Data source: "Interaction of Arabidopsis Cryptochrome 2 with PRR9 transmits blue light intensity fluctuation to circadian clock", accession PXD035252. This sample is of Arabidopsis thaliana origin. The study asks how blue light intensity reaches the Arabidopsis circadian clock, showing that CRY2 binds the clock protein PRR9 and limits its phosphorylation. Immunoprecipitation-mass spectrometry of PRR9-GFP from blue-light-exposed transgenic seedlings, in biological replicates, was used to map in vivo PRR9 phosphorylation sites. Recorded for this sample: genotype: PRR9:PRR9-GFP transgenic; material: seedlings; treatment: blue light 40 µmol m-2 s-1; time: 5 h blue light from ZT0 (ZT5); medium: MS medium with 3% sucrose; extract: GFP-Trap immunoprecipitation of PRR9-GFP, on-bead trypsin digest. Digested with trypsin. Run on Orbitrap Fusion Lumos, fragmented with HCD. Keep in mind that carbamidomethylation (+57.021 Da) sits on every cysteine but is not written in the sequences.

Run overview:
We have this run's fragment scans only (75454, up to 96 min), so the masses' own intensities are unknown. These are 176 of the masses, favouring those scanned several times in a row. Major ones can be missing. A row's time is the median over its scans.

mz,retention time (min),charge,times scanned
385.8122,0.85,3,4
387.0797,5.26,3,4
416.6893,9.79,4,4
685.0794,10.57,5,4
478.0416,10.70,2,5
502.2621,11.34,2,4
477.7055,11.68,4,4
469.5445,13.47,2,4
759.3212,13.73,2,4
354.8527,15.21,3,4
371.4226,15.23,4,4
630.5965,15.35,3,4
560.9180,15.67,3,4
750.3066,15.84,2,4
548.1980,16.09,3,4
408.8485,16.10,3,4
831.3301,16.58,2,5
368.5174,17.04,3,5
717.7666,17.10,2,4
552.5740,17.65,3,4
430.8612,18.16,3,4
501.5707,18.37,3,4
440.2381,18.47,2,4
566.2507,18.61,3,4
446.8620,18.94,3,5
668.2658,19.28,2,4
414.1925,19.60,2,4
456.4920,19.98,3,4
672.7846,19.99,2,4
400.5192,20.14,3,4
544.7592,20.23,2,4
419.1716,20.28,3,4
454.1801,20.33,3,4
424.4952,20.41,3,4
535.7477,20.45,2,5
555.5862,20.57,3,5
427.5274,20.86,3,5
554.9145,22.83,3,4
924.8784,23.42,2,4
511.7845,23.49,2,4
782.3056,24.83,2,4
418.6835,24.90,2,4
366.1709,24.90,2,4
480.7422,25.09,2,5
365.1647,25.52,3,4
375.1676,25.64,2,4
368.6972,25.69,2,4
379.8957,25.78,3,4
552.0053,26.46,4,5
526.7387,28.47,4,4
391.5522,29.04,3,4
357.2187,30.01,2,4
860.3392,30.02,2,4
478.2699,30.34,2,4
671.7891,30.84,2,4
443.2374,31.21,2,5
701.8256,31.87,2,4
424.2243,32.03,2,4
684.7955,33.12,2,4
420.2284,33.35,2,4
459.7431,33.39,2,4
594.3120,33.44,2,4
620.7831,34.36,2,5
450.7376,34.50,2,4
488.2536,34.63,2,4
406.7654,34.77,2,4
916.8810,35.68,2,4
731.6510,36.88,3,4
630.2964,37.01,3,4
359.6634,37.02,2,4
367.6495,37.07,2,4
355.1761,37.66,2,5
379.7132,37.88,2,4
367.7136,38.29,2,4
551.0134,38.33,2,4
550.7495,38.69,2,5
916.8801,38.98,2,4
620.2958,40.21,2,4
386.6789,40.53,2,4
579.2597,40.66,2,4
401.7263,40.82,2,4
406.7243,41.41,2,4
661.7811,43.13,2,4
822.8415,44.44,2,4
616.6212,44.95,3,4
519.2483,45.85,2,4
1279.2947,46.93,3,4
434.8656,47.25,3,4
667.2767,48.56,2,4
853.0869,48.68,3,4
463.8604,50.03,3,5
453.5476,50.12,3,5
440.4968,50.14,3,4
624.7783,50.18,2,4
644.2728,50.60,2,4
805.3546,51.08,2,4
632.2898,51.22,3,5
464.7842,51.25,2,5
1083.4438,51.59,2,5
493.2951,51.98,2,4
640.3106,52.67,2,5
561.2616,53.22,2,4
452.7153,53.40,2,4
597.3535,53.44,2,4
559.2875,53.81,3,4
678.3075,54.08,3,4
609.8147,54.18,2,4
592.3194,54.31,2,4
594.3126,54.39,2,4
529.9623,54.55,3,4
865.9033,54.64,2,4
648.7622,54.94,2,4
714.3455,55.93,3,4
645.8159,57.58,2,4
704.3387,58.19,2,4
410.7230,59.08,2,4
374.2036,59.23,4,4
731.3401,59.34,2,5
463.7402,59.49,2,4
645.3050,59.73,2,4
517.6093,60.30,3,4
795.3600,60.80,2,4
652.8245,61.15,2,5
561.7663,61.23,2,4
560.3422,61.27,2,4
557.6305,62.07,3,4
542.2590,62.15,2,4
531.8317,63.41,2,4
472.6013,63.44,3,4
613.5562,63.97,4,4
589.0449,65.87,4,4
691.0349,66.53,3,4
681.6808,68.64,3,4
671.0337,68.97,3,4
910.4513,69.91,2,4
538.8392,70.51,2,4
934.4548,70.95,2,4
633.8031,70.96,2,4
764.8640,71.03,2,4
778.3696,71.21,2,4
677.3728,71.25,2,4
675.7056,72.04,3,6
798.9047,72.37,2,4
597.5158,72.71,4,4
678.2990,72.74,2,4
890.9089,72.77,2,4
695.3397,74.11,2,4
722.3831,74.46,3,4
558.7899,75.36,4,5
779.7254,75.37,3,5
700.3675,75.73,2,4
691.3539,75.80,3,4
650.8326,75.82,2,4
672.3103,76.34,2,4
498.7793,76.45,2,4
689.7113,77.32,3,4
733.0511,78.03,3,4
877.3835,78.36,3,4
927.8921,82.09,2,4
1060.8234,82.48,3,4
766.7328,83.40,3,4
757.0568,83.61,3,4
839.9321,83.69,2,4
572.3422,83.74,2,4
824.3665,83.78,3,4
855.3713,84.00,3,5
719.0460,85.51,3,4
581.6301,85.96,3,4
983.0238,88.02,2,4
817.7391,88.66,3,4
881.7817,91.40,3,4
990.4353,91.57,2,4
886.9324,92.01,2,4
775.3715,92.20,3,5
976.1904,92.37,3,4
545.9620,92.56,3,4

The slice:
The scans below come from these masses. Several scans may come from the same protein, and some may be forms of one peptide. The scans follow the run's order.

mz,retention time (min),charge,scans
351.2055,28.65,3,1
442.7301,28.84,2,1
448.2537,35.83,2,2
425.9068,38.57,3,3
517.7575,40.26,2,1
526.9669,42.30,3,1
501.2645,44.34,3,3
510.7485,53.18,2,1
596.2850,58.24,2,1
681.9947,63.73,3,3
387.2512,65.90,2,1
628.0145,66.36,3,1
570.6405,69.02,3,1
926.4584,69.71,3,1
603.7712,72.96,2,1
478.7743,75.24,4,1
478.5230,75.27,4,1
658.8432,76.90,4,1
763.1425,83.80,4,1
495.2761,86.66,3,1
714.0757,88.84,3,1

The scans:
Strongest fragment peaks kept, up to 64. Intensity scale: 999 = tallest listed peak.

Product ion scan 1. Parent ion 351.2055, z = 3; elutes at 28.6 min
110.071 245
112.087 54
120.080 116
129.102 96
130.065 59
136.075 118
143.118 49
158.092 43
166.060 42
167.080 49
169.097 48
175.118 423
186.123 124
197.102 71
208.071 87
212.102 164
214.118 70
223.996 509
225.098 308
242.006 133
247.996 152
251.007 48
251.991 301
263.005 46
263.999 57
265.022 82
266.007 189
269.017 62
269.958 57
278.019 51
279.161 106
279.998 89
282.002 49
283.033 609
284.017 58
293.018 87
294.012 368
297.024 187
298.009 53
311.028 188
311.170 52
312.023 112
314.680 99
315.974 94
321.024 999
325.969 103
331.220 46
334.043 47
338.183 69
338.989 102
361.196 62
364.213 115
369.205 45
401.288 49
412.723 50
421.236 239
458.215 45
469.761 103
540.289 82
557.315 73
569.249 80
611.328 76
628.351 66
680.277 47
Assigned peaks:
immonium R-NH3: 112.087
y1-NH3: 158.092
y1: 175.118
y4++: 279.161
y5++: 314.680
y2: 331.220
y6++: 364.213
y7-NH3++: 412.723
y7++: 421.236
y8++: 469.761
y4-NH3: 540.289
y4: 557.315
y5-NH3: 611.328
y5: 628.351
Assignment: LPNVAPERR
Chance of being right: 99%
Not ruled out: none

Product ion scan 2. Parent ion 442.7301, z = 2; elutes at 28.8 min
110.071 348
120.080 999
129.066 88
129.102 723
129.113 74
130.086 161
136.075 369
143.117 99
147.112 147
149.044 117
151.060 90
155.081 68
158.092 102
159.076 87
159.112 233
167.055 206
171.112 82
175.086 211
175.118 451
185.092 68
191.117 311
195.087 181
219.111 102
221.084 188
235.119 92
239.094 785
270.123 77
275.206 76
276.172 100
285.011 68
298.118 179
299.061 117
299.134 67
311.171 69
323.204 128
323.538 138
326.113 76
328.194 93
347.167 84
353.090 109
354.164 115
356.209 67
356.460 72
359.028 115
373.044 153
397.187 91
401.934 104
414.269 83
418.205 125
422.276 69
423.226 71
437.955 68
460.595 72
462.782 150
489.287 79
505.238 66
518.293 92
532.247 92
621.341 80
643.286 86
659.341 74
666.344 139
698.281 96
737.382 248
Assigned peaks:
immonium F: 120.080
y1-H2O: 129.102
y1-NH3: 130.086
y1: 147.112
a2: 191.117
b2: 219.111
y2: 275.206
y3: 422.276
y5: 666.344
y6: 737.382
Assignment: FAEDFKK
Chance of being right: 99%
Not ruled out: none

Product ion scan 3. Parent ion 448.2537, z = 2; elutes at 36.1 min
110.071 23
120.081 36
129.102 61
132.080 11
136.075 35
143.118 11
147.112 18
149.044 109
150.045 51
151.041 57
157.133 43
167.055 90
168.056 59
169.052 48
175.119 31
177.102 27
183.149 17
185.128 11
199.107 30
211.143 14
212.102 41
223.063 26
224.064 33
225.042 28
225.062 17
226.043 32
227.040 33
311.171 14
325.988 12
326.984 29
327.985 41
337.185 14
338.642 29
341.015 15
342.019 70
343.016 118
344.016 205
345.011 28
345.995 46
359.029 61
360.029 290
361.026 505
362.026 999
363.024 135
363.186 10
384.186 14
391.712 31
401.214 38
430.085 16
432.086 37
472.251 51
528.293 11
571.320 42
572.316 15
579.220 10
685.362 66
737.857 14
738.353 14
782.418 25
Relative to scan 1, this peptide measures about 156.10 Da lighter. Shared peaks include scan 1's y1. Moved by the same mass, divided by the ion's charge: scan 1's y4 to 401.214 (y3 here), y5 to 472.251 (y4 here), y8++ to 391.712 (y7++ here).
Assigned peaks:
y1: 175.119
a2: 183.149
b2: 211.143
y3-NH3: 384.186
y7++: 391.712
y3: 401.214
y4: 472.251
y5: 571.320
y6: 685.362
y7: 782.418
Assignment: LPNVAPER
Chance of being right: 90%
Not ruled out: none

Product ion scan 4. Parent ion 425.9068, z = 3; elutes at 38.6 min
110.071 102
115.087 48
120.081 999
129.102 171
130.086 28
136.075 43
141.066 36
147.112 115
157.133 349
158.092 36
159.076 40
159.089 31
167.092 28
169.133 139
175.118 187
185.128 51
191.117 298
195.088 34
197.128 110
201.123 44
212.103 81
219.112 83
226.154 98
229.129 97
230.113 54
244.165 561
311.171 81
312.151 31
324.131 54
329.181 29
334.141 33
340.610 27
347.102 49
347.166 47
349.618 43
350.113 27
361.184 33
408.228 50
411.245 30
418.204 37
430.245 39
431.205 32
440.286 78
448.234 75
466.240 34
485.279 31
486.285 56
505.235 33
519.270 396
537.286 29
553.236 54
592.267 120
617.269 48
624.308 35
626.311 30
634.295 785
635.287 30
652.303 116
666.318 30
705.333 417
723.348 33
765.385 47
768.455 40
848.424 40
Assigned peaks:
immonium H: 110.071
y1-H2O: 129.102
y1-NH3: 130.086
y1: 147.112
a2: 157.133
b2: 185.128
y2-H2O: 226.154
y2: 244.165
y4: 440.286
y10-H2O++: 537.286
y7: 768.455
Assignment: ALGEHTQVPVPK
Chance of being right: 90%
Not ruled out: none
Probable co-eluting peptide: FADACLR/2 at m/z 426.71, with y1 175.118, b2 219.112, b3 334.141, y3 448.234, y4 519.270, y5 634.295, y6 705.333

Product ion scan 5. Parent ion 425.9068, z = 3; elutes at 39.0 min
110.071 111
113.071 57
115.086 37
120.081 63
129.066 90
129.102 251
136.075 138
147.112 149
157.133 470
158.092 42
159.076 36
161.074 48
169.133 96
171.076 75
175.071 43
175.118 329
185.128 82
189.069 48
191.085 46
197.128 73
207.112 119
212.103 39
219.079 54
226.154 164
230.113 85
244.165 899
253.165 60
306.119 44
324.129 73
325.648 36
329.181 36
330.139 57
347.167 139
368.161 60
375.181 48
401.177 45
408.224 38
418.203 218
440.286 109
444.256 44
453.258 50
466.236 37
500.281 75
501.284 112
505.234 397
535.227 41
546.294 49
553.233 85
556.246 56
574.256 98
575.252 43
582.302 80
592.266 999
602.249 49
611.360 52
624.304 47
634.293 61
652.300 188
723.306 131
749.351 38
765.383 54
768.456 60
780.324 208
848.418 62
Same precursor as scan 4 and at about the same time. The peaks in common include scan 4's b2, y1, y2, y4 and y7.
Assigned peaks:
immonium H: 110.071
y1-H2O: 129.102
y1: 147.112
a2: 157.133
b2: 185.128
y2-H2O: 226.154
y2: 244.165
int GEH-H2O: 306.119
int GEH: 324.129
int TQV: 329.181
y4: 440.286
y8-H2O++: 444.256
y8++: 453.258
y10++: 546.294
y7: 768.456
Assignment: ALGEHTQVPVPK
Chance of being right: 99%
Not ruled out: none

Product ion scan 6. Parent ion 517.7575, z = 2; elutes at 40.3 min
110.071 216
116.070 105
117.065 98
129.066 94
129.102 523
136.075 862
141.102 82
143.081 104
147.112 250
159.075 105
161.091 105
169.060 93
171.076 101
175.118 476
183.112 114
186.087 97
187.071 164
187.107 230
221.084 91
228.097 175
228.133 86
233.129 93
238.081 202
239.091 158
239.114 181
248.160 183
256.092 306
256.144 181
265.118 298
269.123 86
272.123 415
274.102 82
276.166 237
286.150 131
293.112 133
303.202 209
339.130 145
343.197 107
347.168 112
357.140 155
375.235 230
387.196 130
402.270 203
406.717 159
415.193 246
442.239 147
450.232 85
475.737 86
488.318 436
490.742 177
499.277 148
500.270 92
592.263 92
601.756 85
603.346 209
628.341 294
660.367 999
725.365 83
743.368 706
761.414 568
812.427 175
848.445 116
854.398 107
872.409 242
Assigned peaks:
a2: 159.075
b2-H2O: 169.060
y1: 175.118
b2: 187.071
b3-H2O: 256.092
b3: 274.102
y2: 276.166
b4-H2O: 357.140
y3: 375.235
y4: 488.318
y5: 603.346
y6: 660.367
y7: 761.414
y8: 848.445
Assignment: [Acetyl]-GSSTGDLVTR
Chance of being right: 99%
Not ruled out: none

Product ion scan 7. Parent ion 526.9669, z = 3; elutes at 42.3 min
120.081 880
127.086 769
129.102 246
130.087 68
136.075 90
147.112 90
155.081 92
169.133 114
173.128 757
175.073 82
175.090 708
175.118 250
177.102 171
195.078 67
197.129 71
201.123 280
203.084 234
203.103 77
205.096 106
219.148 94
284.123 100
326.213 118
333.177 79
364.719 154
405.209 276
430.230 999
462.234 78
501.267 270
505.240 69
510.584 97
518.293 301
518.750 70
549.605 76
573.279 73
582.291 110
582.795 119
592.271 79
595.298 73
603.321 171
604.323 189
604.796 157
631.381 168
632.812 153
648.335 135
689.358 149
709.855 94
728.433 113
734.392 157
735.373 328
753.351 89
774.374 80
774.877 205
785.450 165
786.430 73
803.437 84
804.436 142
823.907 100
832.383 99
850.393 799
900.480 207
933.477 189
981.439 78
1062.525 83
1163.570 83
Assigned peaks:
b2++: 129.102
y1: 175.118
y6++: 364.719
y3: 405.209
y4-NH3: 501.267
y4: 518.293
y11-H2O++: 604.323
y5: 631.381
y6: 728.433
y7: 785.450
y8: 900.480
Assignment: KKPEPVDGPLLTER
Chance of being right: 99%
Not ruled out: none

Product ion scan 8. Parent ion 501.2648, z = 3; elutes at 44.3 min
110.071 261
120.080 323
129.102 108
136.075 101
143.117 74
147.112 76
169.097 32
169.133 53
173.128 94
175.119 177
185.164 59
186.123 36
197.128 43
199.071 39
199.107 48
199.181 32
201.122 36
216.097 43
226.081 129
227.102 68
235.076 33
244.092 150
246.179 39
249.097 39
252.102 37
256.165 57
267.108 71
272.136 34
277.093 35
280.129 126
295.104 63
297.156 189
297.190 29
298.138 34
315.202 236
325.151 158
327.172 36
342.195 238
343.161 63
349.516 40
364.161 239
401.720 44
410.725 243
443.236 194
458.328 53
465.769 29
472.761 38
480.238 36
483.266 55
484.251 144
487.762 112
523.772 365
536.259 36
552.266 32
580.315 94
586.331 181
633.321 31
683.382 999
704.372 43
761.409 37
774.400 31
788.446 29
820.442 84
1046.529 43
Assigned peaks:
immonium H: 110.071
y1: 175.119
int PE-CO: 199.107
a2: 216.097
b2-H2O: 226.081
int PE: 227.102
b2: 244.092
int EH-H2O: 249.097
int EH: 267.108
b3-H2O: 325.151
y6++: 342.195
b3: 343.161
int PEH: 364.161
y7-H2O++: 401.720
y7++: 410.725
y9++: 523.772
y10++: 580.315
y5: 586.331
y6: 683.382
y7: 820.442
y9: 1046.529
Assignment: ENVLPEHPPSVQR
Chance of being right: 99%
Not ruled out: none

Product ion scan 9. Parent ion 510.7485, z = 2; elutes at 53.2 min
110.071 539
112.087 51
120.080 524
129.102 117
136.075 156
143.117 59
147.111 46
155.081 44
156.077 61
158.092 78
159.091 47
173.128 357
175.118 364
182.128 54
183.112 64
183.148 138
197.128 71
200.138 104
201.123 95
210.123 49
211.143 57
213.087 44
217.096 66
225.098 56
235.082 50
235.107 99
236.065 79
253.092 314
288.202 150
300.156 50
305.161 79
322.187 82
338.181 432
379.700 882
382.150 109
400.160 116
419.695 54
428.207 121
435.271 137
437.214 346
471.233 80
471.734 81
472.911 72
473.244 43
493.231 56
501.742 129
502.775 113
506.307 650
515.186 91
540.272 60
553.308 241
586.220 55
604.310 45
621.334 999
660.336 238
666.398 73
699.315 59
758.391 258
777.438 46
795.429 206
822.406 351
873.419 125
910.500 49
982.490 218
Assigned peaks:
immonium H: 110.071
immonium R-NH3: 112.087
immonium F: 120.080
y1-NH3: 158.092
y1: 175.118
int DH-CO: 225.098
a2: 235.107
int DH: 253.092
int DAL: 300.156
y2-NH3: 305.161
y2: 322.187
y6++: 379.700
b3-H2O: 382.150
b3: 400.160
y7-H2O++: 428.207
y3: 435.271
y7++: 437.214
prec-H2O++: 501.742
y4: 506.307
b4: 515.186
b5: 586.220
y5-NH3: 604.310
y5: 621.334
b6: 699.315
y6: 758.391
y7: 873.419
Assignment: FDHDALFR
Chance of being right: 99%
Not ruled out: none

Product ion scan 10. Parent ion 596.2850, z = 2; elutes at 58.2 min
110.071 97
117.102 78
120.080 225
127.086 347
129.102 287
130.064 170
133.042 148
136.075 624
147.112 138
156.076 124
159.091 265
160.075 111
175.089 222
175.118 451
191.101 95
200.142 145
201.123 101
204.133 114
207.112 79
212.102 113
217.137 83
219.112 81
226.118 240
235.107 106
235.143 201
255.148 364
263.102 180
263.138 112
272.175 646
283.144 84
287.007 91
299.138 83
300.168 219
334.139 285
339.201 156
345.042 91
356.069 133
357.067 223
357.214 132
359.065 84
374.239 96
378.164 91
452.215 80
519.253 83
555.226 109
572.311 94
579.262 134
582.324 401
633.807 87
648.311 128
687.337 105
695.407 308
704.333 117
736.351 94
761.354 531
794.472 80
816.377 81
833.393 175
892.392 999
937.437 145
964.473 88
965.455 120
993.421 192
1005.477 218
Assigned peaks:
immonium W: 159.091
y1: 175.118
a2: 272.175
b2: 300.168
y5: 519.253
y7: 704.333
y8: 761.354
y9: 892.392
y10: 1005.477
Assignment: WLMGNASAGER
Chance of being right: 99%
Not ruled out: none
Probable co-eluting peptide: KDLPQIVCANCNGLGK/3 at m/z 596.30, with y1 147.112, y2 204.133, b3 357.214, y4 374.239, b5 582.324, y6 648.311, b6 695.407, b7 794.472, y8 833.393, y9 993.421

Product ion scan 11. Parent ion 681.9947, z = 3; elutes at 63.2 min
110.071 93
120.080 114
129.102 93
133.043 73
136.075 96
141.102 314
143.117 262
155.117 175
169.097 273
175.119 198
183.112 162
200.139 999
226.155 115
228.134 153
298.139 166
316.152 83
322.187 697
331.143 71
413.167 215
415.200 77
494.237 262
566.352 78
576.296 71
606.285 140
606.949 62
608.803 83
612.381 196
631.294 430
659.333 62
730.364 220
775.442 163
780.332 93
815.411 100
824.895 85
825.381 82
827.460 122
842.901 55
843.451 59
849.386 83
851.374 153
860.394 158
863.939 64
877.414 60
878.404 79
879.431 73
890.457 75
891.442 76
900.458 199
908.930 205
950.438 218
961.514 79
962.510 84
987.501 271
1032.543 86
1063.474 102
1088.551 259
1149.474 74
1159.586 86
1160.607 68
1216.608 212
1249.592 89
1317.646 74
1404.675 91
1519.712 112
Assigned peaks:
immonium H: 110.071
immonium F: 120.080
int PA-CO: 141.102
int PA: 169.097
y1: 175.119
a2: 200.139
b2: 228.134
int PAE: 298.139
y5++: 316.152
y2: 322.187
int PAED: 413.167
y4: 494.237
y18+++: 606.285
y12++: 608.803
y5: 631.294
y13++: 659.333
y6: 730.364
y16++: 824.895
y7: 843.451
y17++: 860.394
y8: 900.458
y18++: 908.930
y9: 987.501
y10: 1088.551
y11: 1159.586
y12: 1216.608
y13: 1317.646
y14: 1404.675
y15: 1519.712
Assignment: NIPAEDSTGATSGLVHGDFR
Chance of being right: 99%
Not ruled out: none

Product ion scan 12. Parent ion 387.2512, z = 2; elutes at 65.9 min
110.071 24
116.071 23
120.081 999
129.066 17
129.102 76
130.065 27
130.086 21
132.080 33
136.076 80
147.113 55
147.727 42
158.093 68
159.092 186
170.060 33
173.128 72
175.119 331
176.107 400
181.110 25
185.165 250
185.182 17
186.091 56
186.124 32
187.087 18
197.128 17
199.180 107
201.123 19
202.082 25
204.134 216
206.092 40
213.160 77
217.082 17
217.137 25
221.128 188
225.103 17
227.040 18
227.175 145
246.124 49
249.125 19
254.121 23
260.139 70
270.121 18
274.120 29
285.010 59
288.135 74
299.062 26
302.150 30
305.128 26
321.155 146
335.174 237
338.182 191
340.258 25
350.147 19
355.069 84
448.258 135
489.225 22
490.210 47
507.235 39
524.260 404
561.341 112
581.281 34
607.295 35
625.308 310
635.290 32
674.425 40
Assigned peaks:
y1-H2O: 129.102
y1-NH3: 130.086
y1: 147.113
a2: 185.165
y2-H2O: 186.124
y2: 204.134
b2: 213.160
y3: 335.174
y4: 448.258
y5: 561.341
y6: 674.425
Assignment: VLILMGK
Chance of being right: 95%
Not ruled out: none

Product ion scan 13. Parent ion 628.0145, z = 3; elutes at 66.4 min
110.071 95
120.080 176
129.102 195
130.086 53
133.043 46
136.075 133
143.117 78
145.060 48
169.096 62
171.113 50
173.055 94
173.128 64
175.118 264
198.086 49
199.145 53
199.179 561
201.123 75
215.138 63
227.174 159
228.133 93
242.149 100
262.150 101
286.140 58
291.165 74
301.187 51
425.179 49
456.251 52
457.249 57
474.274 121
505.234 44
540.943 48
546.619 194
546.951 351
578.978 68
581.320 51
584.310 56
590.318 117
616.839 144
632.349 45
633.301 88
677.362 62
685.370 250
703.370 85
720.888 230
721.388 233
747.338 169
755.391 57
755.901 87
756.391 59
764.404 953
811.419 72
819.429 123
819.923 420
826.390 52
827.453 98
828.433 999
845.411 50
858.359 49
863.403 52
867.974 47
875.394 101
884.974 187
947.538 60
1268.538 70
Assigned peaks:
immonium H: 110.071
immonium F: 120.080
int AV-CO: 143.117
int AV: 171.113
y1: 175.118
a2: 199.179
b2: 227.174
int QV: 228.133
int LQ: 242.149
int AVD: 286.140
y7++: 474.274
y9++: 581.320
y15+++: 590.318
y10++: 616.839
b6-H2O: 632.349
y11++: 685.370
y12++: 720.888
y12++ iso1: 721.388
y13-H2O++: 755.391
y13++: 764.404
y14-H2O++: 819.429
y14-NH3++: 819.923
y14++: 828.433
y15++: 884.974
y7: 947.538
Assignment: LLQSAHAVDREFQVLR
Chance of being right: 99%
Not ruled out: none

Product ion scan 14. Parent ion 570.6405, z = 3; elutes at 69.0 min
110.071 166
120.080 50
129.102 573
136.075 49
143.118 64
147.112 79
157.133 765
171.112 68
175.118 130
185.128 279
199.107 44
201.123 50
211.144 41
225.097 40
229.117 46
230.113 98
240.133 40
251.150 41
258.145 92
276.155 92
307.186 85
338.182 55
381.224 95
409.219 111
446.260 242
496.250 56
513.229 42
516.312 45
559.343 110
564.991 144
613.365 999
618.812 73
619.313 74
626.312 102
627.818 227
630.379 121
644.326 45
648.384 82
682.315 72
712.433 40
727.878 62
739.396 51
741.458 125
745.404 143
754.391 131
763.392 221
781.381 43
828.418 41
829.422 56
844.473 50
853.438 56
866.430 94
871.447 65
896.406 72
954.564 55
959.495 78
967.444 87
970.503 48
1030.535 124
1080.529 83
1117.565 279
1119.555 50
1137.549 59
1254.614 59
Assigned peaks:
immonium H: 110.071
y1-H2O: 129.102
int IG-CO: 143.118
y1: 147.112
a2: 157.133
int IG: 171.112
b2: 185.128
int SL: 201.123
int HS: 225.097
int LH: 251.150
y2-H2O: 258.145
y2: 276.155
int SLH: 338.182
int ASLH: 409.219
y4: 446.260
y5: 559.343
y12-H2O++: 618.812
y12-H2O++ iso1: 619.313
y12++: 627.818
y6: 630.379
y14++: 727.878
y7: 745.404
y15-H2O++: 754.391
y15++: 763.392
y8: 844.473
b9: 866.430
y9: 959.495
y10: 1030.535
b11: 1080.529
y11: 1117.565
y12: 1254.614
Assignment: ALASLHSADVDAIGLEK
Chance of being right: 99%
Not ruled out: none
Probable co-eluting peptide: ESAKDIINVKPLIDR/3 at m/z 571.00, with y1 175.118, y4 516.312, y5 613.365, b6 644.326, y6 741.458, b8 871.447, y8 954.564

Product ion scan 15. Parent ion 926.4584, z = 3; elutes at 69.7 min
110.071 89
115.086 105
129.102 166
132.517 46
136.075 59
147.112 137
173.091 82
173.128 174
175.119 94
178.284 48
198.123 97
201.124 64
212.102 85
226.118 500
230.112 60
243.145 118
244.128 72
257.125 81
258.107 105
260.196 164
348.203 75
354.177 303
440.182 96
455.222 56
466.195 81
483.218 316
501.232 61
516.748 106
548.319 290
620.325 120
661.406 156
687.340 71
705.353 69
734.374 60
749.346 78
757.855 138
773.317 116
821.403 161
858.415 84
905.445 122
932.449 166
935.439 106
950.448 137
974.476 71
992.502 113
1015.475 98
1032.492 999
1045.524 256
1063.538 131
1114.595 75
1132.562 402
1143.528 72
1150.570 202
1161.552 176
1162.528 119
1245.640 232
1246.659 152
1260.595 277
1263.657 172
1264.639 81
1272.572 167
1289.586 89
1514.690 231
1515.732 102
Assigned peaks:
immonium H: 110.071
y1-H2O: 129.102
y1: 147.112
a2: 173.128
int PQ-CO: 198.123
b2: 201.124
int PN: 212.102
int PQ: 226.118
int QE-CO: 230.112
int QQ: 257.125
int QE: 258.107
y2: 260.196
int PLH: 348.203
int PQQ: 354.177
int PQQE: 483.218
y10++: 516.748
b5: 548.319
y6: 620.325
b6: 661.406
int PLHIED: 705.353
y7: 734.374
y14-NH3++: 749.346
y14++: 757.855
y8: 821.403
y9: 935.439
b9-H2O: 974.476
b9: 992.502
y10-NH3: 1015.475
y10: 1032.492
b10-H2O: 1045.524
b10: 1063.538
b11-H2O: 1132.562
y11-H2O: 1143.528
b11: 1150.570
y11: 1161.552
b12-H2O: 1245.640
b12: 1263.657
y12-NH3: 1272.572
y12: 1289.586
y14: 1514.690
Assignment: SLPLHIEDSASLPQQEPNSNSSGEIK
Chance of being right: 99%
Not ruled out: none

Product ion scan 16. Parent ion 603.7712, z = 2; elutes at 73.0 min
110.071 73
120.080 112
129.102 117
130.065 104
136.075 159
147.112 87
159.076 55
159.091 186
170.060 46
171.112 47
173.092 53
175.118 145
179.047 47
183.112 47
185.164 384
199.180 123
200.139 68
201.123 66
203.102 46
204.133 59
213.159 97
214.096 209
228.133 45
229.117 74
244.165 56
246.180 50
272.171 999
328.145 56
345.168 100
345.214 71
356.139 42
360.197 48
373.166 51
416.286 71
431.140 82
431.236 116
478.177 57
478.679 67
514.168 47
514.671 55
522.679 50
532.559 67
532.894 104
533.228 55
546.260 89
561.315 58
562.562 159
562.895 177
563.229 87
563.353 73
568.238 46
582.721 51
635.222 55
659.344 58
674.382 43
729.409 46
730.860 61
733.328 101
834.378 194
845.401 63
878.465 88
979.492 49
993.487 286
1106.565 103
Assigned peaks:
immonium W: 159.091
y1: 175.118
y2: 272.171
a2: 345.168
b2: 373.166
y7: 733.328
y8: 834.378
Assignment: WWTSGAMDPR
Chance of being right: 90%
Not ruled out: none

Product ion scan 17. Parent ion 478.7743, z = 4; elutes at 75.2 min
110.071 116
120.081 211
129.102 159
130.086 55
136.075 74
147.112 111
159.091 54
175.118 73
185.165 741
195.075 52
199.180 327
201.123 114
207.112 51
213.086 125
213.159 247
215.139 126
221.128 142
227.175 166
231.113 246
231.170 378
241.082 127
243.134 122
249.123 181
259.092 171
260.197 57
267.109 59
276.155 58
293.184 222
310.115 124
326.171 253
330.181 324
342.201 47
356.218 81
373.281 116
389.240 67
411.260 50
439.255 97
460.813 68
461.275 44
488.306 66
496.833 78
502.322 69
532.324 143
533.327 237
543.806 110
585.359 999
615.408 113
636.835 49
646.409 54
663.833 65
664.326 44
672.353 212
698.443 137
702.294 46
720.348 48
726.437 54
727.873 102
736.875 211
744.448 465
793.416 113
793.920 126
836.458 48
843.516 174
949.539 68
Assigned peaks:
immonium H: 110.071
immonium F: 120.081
y1-H2O: 129.102
y1-NH3: 130.086
y1: 147.112
a2: 199.180
b2: 227.175
int VLE: 342.201
y9++: 543.806
y11++: 636.835
y12++: 672.353
y13-H2O++: 727.873
y13++: 736.875
y14++: 793.416
y14++ iso1: 793.920
y7: 836.458
y8: 949.539
Assignment: LLVLEAADHLDKFGNKK via the M+1 peak
Chance of being right: 99%
Not ruled out: none

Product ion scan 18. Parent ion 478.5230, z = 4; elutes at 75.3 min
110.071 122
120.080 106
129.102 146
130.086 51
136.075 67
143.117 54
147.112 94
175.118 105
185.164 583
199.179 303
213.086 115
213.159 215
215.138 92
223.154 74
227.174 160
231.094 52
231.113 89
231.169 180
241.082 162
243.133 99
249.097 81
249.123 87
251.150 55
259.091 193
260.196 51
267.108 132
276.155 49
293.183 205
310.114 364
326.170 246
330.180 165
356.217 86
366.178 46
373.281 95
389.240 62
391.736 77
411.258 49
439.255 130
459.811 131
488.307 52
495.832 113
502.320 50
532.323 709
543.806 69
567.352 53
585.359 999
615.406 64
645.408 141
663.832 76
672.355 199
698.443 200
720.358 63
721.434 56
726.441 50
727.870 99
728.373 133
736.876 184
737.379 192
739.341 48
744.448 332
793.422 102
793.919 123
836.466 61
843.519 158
Assigned peaks:
immonium H: 110.071
immonium F: 120.080
y1-H2O: 129.102
y1-NH3: 130.086
y1: 147.112
a2: 199.179
b2: 227.174
y9++: 543.806
y12++: 672.355
y6: 721.434
y13-H2O++: 727.870
y13-H2O++ iso1: 728.373
y13++: 736.876
y13++ iso1: 737.379
y14++: 793.422
y14++ iso1: 793.919
y7: 836.466
Assignment: LLVLEAADHLDKFGNKK
Chance of being right: 99%
Not ruled out: none
Probable co-eluting peptide: IVEILLEK/2 at m/z 478.81, with b2 213.159, y2 276.155, y3 389.240, y4 502.320, y5 615.406, y6 744.448, y7 843.519

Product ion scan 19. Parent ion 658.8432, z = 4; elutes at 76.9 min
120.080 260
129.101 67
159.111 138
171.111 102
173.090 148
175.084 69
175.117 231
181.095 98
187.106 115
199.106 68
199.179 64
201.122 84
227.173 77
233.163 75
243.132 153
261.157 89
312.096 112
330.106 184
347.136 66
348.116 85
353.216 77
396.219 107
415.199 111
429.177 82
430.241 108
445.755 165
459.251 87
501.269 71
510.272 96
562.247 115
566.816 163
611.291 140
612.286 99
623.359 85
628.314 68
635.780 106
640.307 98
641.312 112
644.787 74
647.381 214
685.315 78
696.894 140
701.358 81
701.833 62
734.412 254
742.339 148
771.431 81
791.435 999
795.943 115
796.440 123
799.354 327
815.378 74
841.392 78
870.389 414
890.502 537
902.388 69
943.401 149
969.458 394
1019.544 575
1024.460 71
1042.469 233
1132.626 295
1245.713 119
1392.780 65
Assigned peaks:
immonium F: 120.080
a2: 159.111
int PT-CO: 171.111
y1: 175.117
int PT-H2O: 181.095
b2: 187.106
int PT: 199.106
int LI-CO: 199.179
int SL: 201.122
int LI: 227.173
int FL-CO: 233.163
int IE: 243.132
int FL: 261.157
y8++: 396.219
y9++: 445.755
y10-H2O++: 501.269
y10++: 510.272
y11++: 566.816
y12++: 623.359
y6: 647.381
b13-H2O++: 685.315
y13++: 696.894
y7: 734.412
y8: 791.435
y15++: 795.943
y15++ iso1: 796.440
b8: 841.392
y9: 890.502
y10: 1019.544
b10-H2O: 1024.460
b10: 1042.469
y11: 1132.626
y12: 1245.713
y13: 1392.780
Assignment: VSQFGHGQSNPTFLIEVGSGSSLKR
Chance of being right: 99%
Not ruled out: none

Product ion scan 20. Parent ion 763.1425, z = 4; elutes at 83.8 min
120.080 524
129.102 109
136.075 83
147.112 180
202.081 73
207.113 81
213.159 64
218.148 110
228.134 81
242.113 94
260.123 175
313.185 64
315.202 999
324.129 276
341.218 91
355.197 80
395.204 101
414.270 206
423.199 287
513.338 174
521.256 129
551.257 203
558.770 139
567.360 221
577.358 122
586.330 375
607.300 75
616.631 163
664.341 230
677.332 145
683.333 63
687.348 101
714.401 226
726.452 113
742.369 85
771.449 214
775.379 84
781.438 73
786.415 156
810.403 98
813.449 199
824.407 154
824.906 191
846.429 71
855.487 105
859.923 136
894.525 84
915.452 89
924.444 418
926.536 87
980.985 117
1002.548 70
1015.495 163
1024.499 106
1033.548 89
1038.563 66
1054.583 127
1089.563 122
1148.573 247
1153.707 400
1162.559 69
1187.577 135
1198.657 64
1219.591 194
Assigned peaks:
immonium F: 120.080
y1-H2O: 129.102
y1: 147.112
y2: 218.148
int NVV: 313.185
y3: 315.202
y4: 414.270
y5: 513.338
b5: 567.360
b17+++: 616.631
b19+++: 683.333
y7: 726.452
b7: 771.449
b21+++: 775.379
b15++: 824.407
b15++ iso1: 824.906
y8: 855.487
b16++: 859.923
b17-H2O++: 915.452
b17++: 924.444
b18++: 980.985
y9: 1002.548
b19-H2O++: 1015.495
b19++: 1024.499
b9: 1033.548
b10: 1148.573
b21++: 1162.559
b11: 1219.591
Assignment: RPLTVFGFDDAPHGHAEISFENVVVPAK
Chance of being right: 99%
Not ruled out: none

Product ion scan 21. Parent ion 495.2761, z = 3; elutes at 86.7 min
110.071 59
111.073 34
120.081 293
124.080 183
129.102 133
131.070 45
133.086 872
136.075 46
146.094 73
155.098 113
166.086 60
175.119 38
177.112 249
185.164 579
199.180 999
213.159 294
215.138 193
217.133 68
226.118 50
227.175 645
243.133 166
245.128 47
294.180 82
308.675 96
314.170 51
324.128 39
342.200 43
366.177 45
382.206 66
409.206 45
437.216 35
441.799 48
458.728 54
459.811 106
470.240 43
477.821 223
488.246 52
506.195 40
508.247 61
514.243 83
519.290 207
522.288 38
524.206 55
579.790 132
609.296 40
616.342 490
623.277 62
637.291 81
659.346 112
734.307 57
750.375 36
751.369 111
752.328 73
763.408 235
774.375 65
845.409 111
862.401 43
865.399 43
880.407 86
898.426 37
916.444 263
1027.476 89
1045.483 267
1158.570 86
Relative to scan 18, the neutral mass is about 427.26 Da lighter. Shared peaks include that scan's b2. Moved by the same mass, divided by the ion's charge: scan 18's y6 to 294.180 (y2 here), y7 to 409.206 (y3 here), y12++ to 458.728 (y8++ here), y14++ to 579.790 (y10++ here).
Assigned peaks:
immonium H: 110.071
immonium F: 120.081
y1: 166.086
a2: 199.180
b2: 227.175
y2: 294.180
int LEA: 314.170
int ADH: 324.128
int VLE: 342.200
int DHL: 366.177
y3: 409.206
y8++: 458.728
y9-H2O++: 514.243
y4: 522.288
y10++: 579.790
y5: 659.346
y6: 774.375
y7: 845.409
y8-H2O: 898.426
y8: 916.444
y9-H2O: 1027.476
y9: 1045.483
y10: 1158.570
Assignment: LLVLEAADHLDKF
Chance of being right: 99%
Not ruled out: none

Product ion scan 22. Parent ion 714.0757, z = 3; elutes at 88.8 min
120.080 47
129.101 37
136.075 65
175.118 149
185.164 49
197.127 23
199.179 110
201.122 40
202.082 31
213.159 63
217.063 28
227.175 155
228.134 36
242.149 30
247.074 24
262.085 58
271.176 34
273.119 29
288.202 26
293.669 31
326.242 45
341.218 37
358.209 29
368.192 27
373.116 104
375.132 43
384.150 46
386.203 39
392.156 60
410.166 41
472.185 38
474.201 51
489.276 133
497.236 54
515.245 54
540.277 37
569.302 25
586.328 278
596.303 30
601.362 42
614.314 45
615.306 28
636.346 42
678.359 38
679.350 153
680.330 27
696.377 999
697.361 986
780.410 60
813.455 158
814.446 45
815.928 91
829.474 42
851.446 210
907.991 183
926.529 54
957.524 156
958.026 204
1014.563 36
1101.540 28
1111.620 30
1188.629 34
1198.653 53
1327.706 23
Assigned peaks:
immonium F: 120.080
y1: 175.118
a2: 199.179
b2: 227.175
y2-NH3: 271.176
y2: 288.202
b3: 326.242
y5: 601.362
y13++: 780.410
y14++: 815.928
y7: 829.474
y15++: 851.446
y16++: 907.991
y17++: 957.524
y17++ iso1: 958.026
y10: 1188.629
y11-NH3: 1327.706
Assignment: ILVLAATNRPFDLDEAIIR
Chance of being right: 99%
Not ruled out: none

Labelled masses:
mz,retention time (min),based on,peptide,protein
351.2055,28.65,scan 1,LPNVAPERR,IBR3
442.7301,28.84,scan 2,FAEDFKK,SH3P1
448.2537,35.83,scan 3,LPNVAPER,IBR3
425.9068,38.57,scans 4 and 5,ALGEHTQVPVPK,IBR3
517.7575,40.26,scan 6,[Acetyl]-GSSTGDLVTR,IBR3
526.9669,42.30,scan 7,KKPEPVDGPLLTER,ABCF3
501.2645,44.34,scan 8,ENVLPEHPPSVQR,IBR3
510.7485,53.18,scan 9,FDHDALFR,IBR3
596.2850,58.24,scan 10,WLMGNASAGER,IBR3
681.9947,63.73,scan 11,NIPAEDSTGATSGLVHGDFR,IBR3
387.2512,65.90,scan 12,VLILMGK,IBR3
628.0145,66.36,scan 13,LLQSAHAVDREFQVLR,IBR3
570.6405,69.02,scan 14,ALASLHSADVDAIGLEK,IBR3
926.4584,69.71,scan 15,SLPLHIEDSASLPQQEPNSNSSGEIK,SH3P1
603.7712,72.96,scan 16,WWTSGAMDPR,IBR3
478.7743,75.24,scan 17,LLVLEAADHLDKFGNKK via the M+1 peak,IBR3
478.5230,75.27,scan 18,LLVLEAADHLDKFGNKK,IBR3
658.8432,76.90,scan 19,VSQFGHGQSNPTFLIEVGSGSSLKR,IBR3
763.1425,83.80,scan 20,RPLTVFGFDDAPHGHAEISFENVVVPAK,IBR3
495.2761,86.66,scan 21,LLVLEAADHLDKF,IBR3
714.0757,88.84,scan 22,ILVLAATNRPFDLDEAIIR,DAA1 (A0A178WCS4)

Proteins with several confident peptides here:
- Scans 1, 3, 4, 5, 6, 8, 9, 10, 11, 12, 13, 14, 16, 17, 18, 19, 20 and 21: 16 peptides of Probable acyl-CoA dehydrogenase IBR3 (IBR3, Q8RWZ3). These scans cover residues 2-11, 18-25, 43-67, 78-105, 136-144, 154-170, 214-233, 340-350, 372-384, 588-597, 600-606, 633-660 and 735-751 of its 824 residues.
- Scans 2 and 15: 2 peptides of SH3 domain-containing protein 1 (SH3P1, Q9C865). These scans cover residues 85-91 and 267-292 of its 439 residues.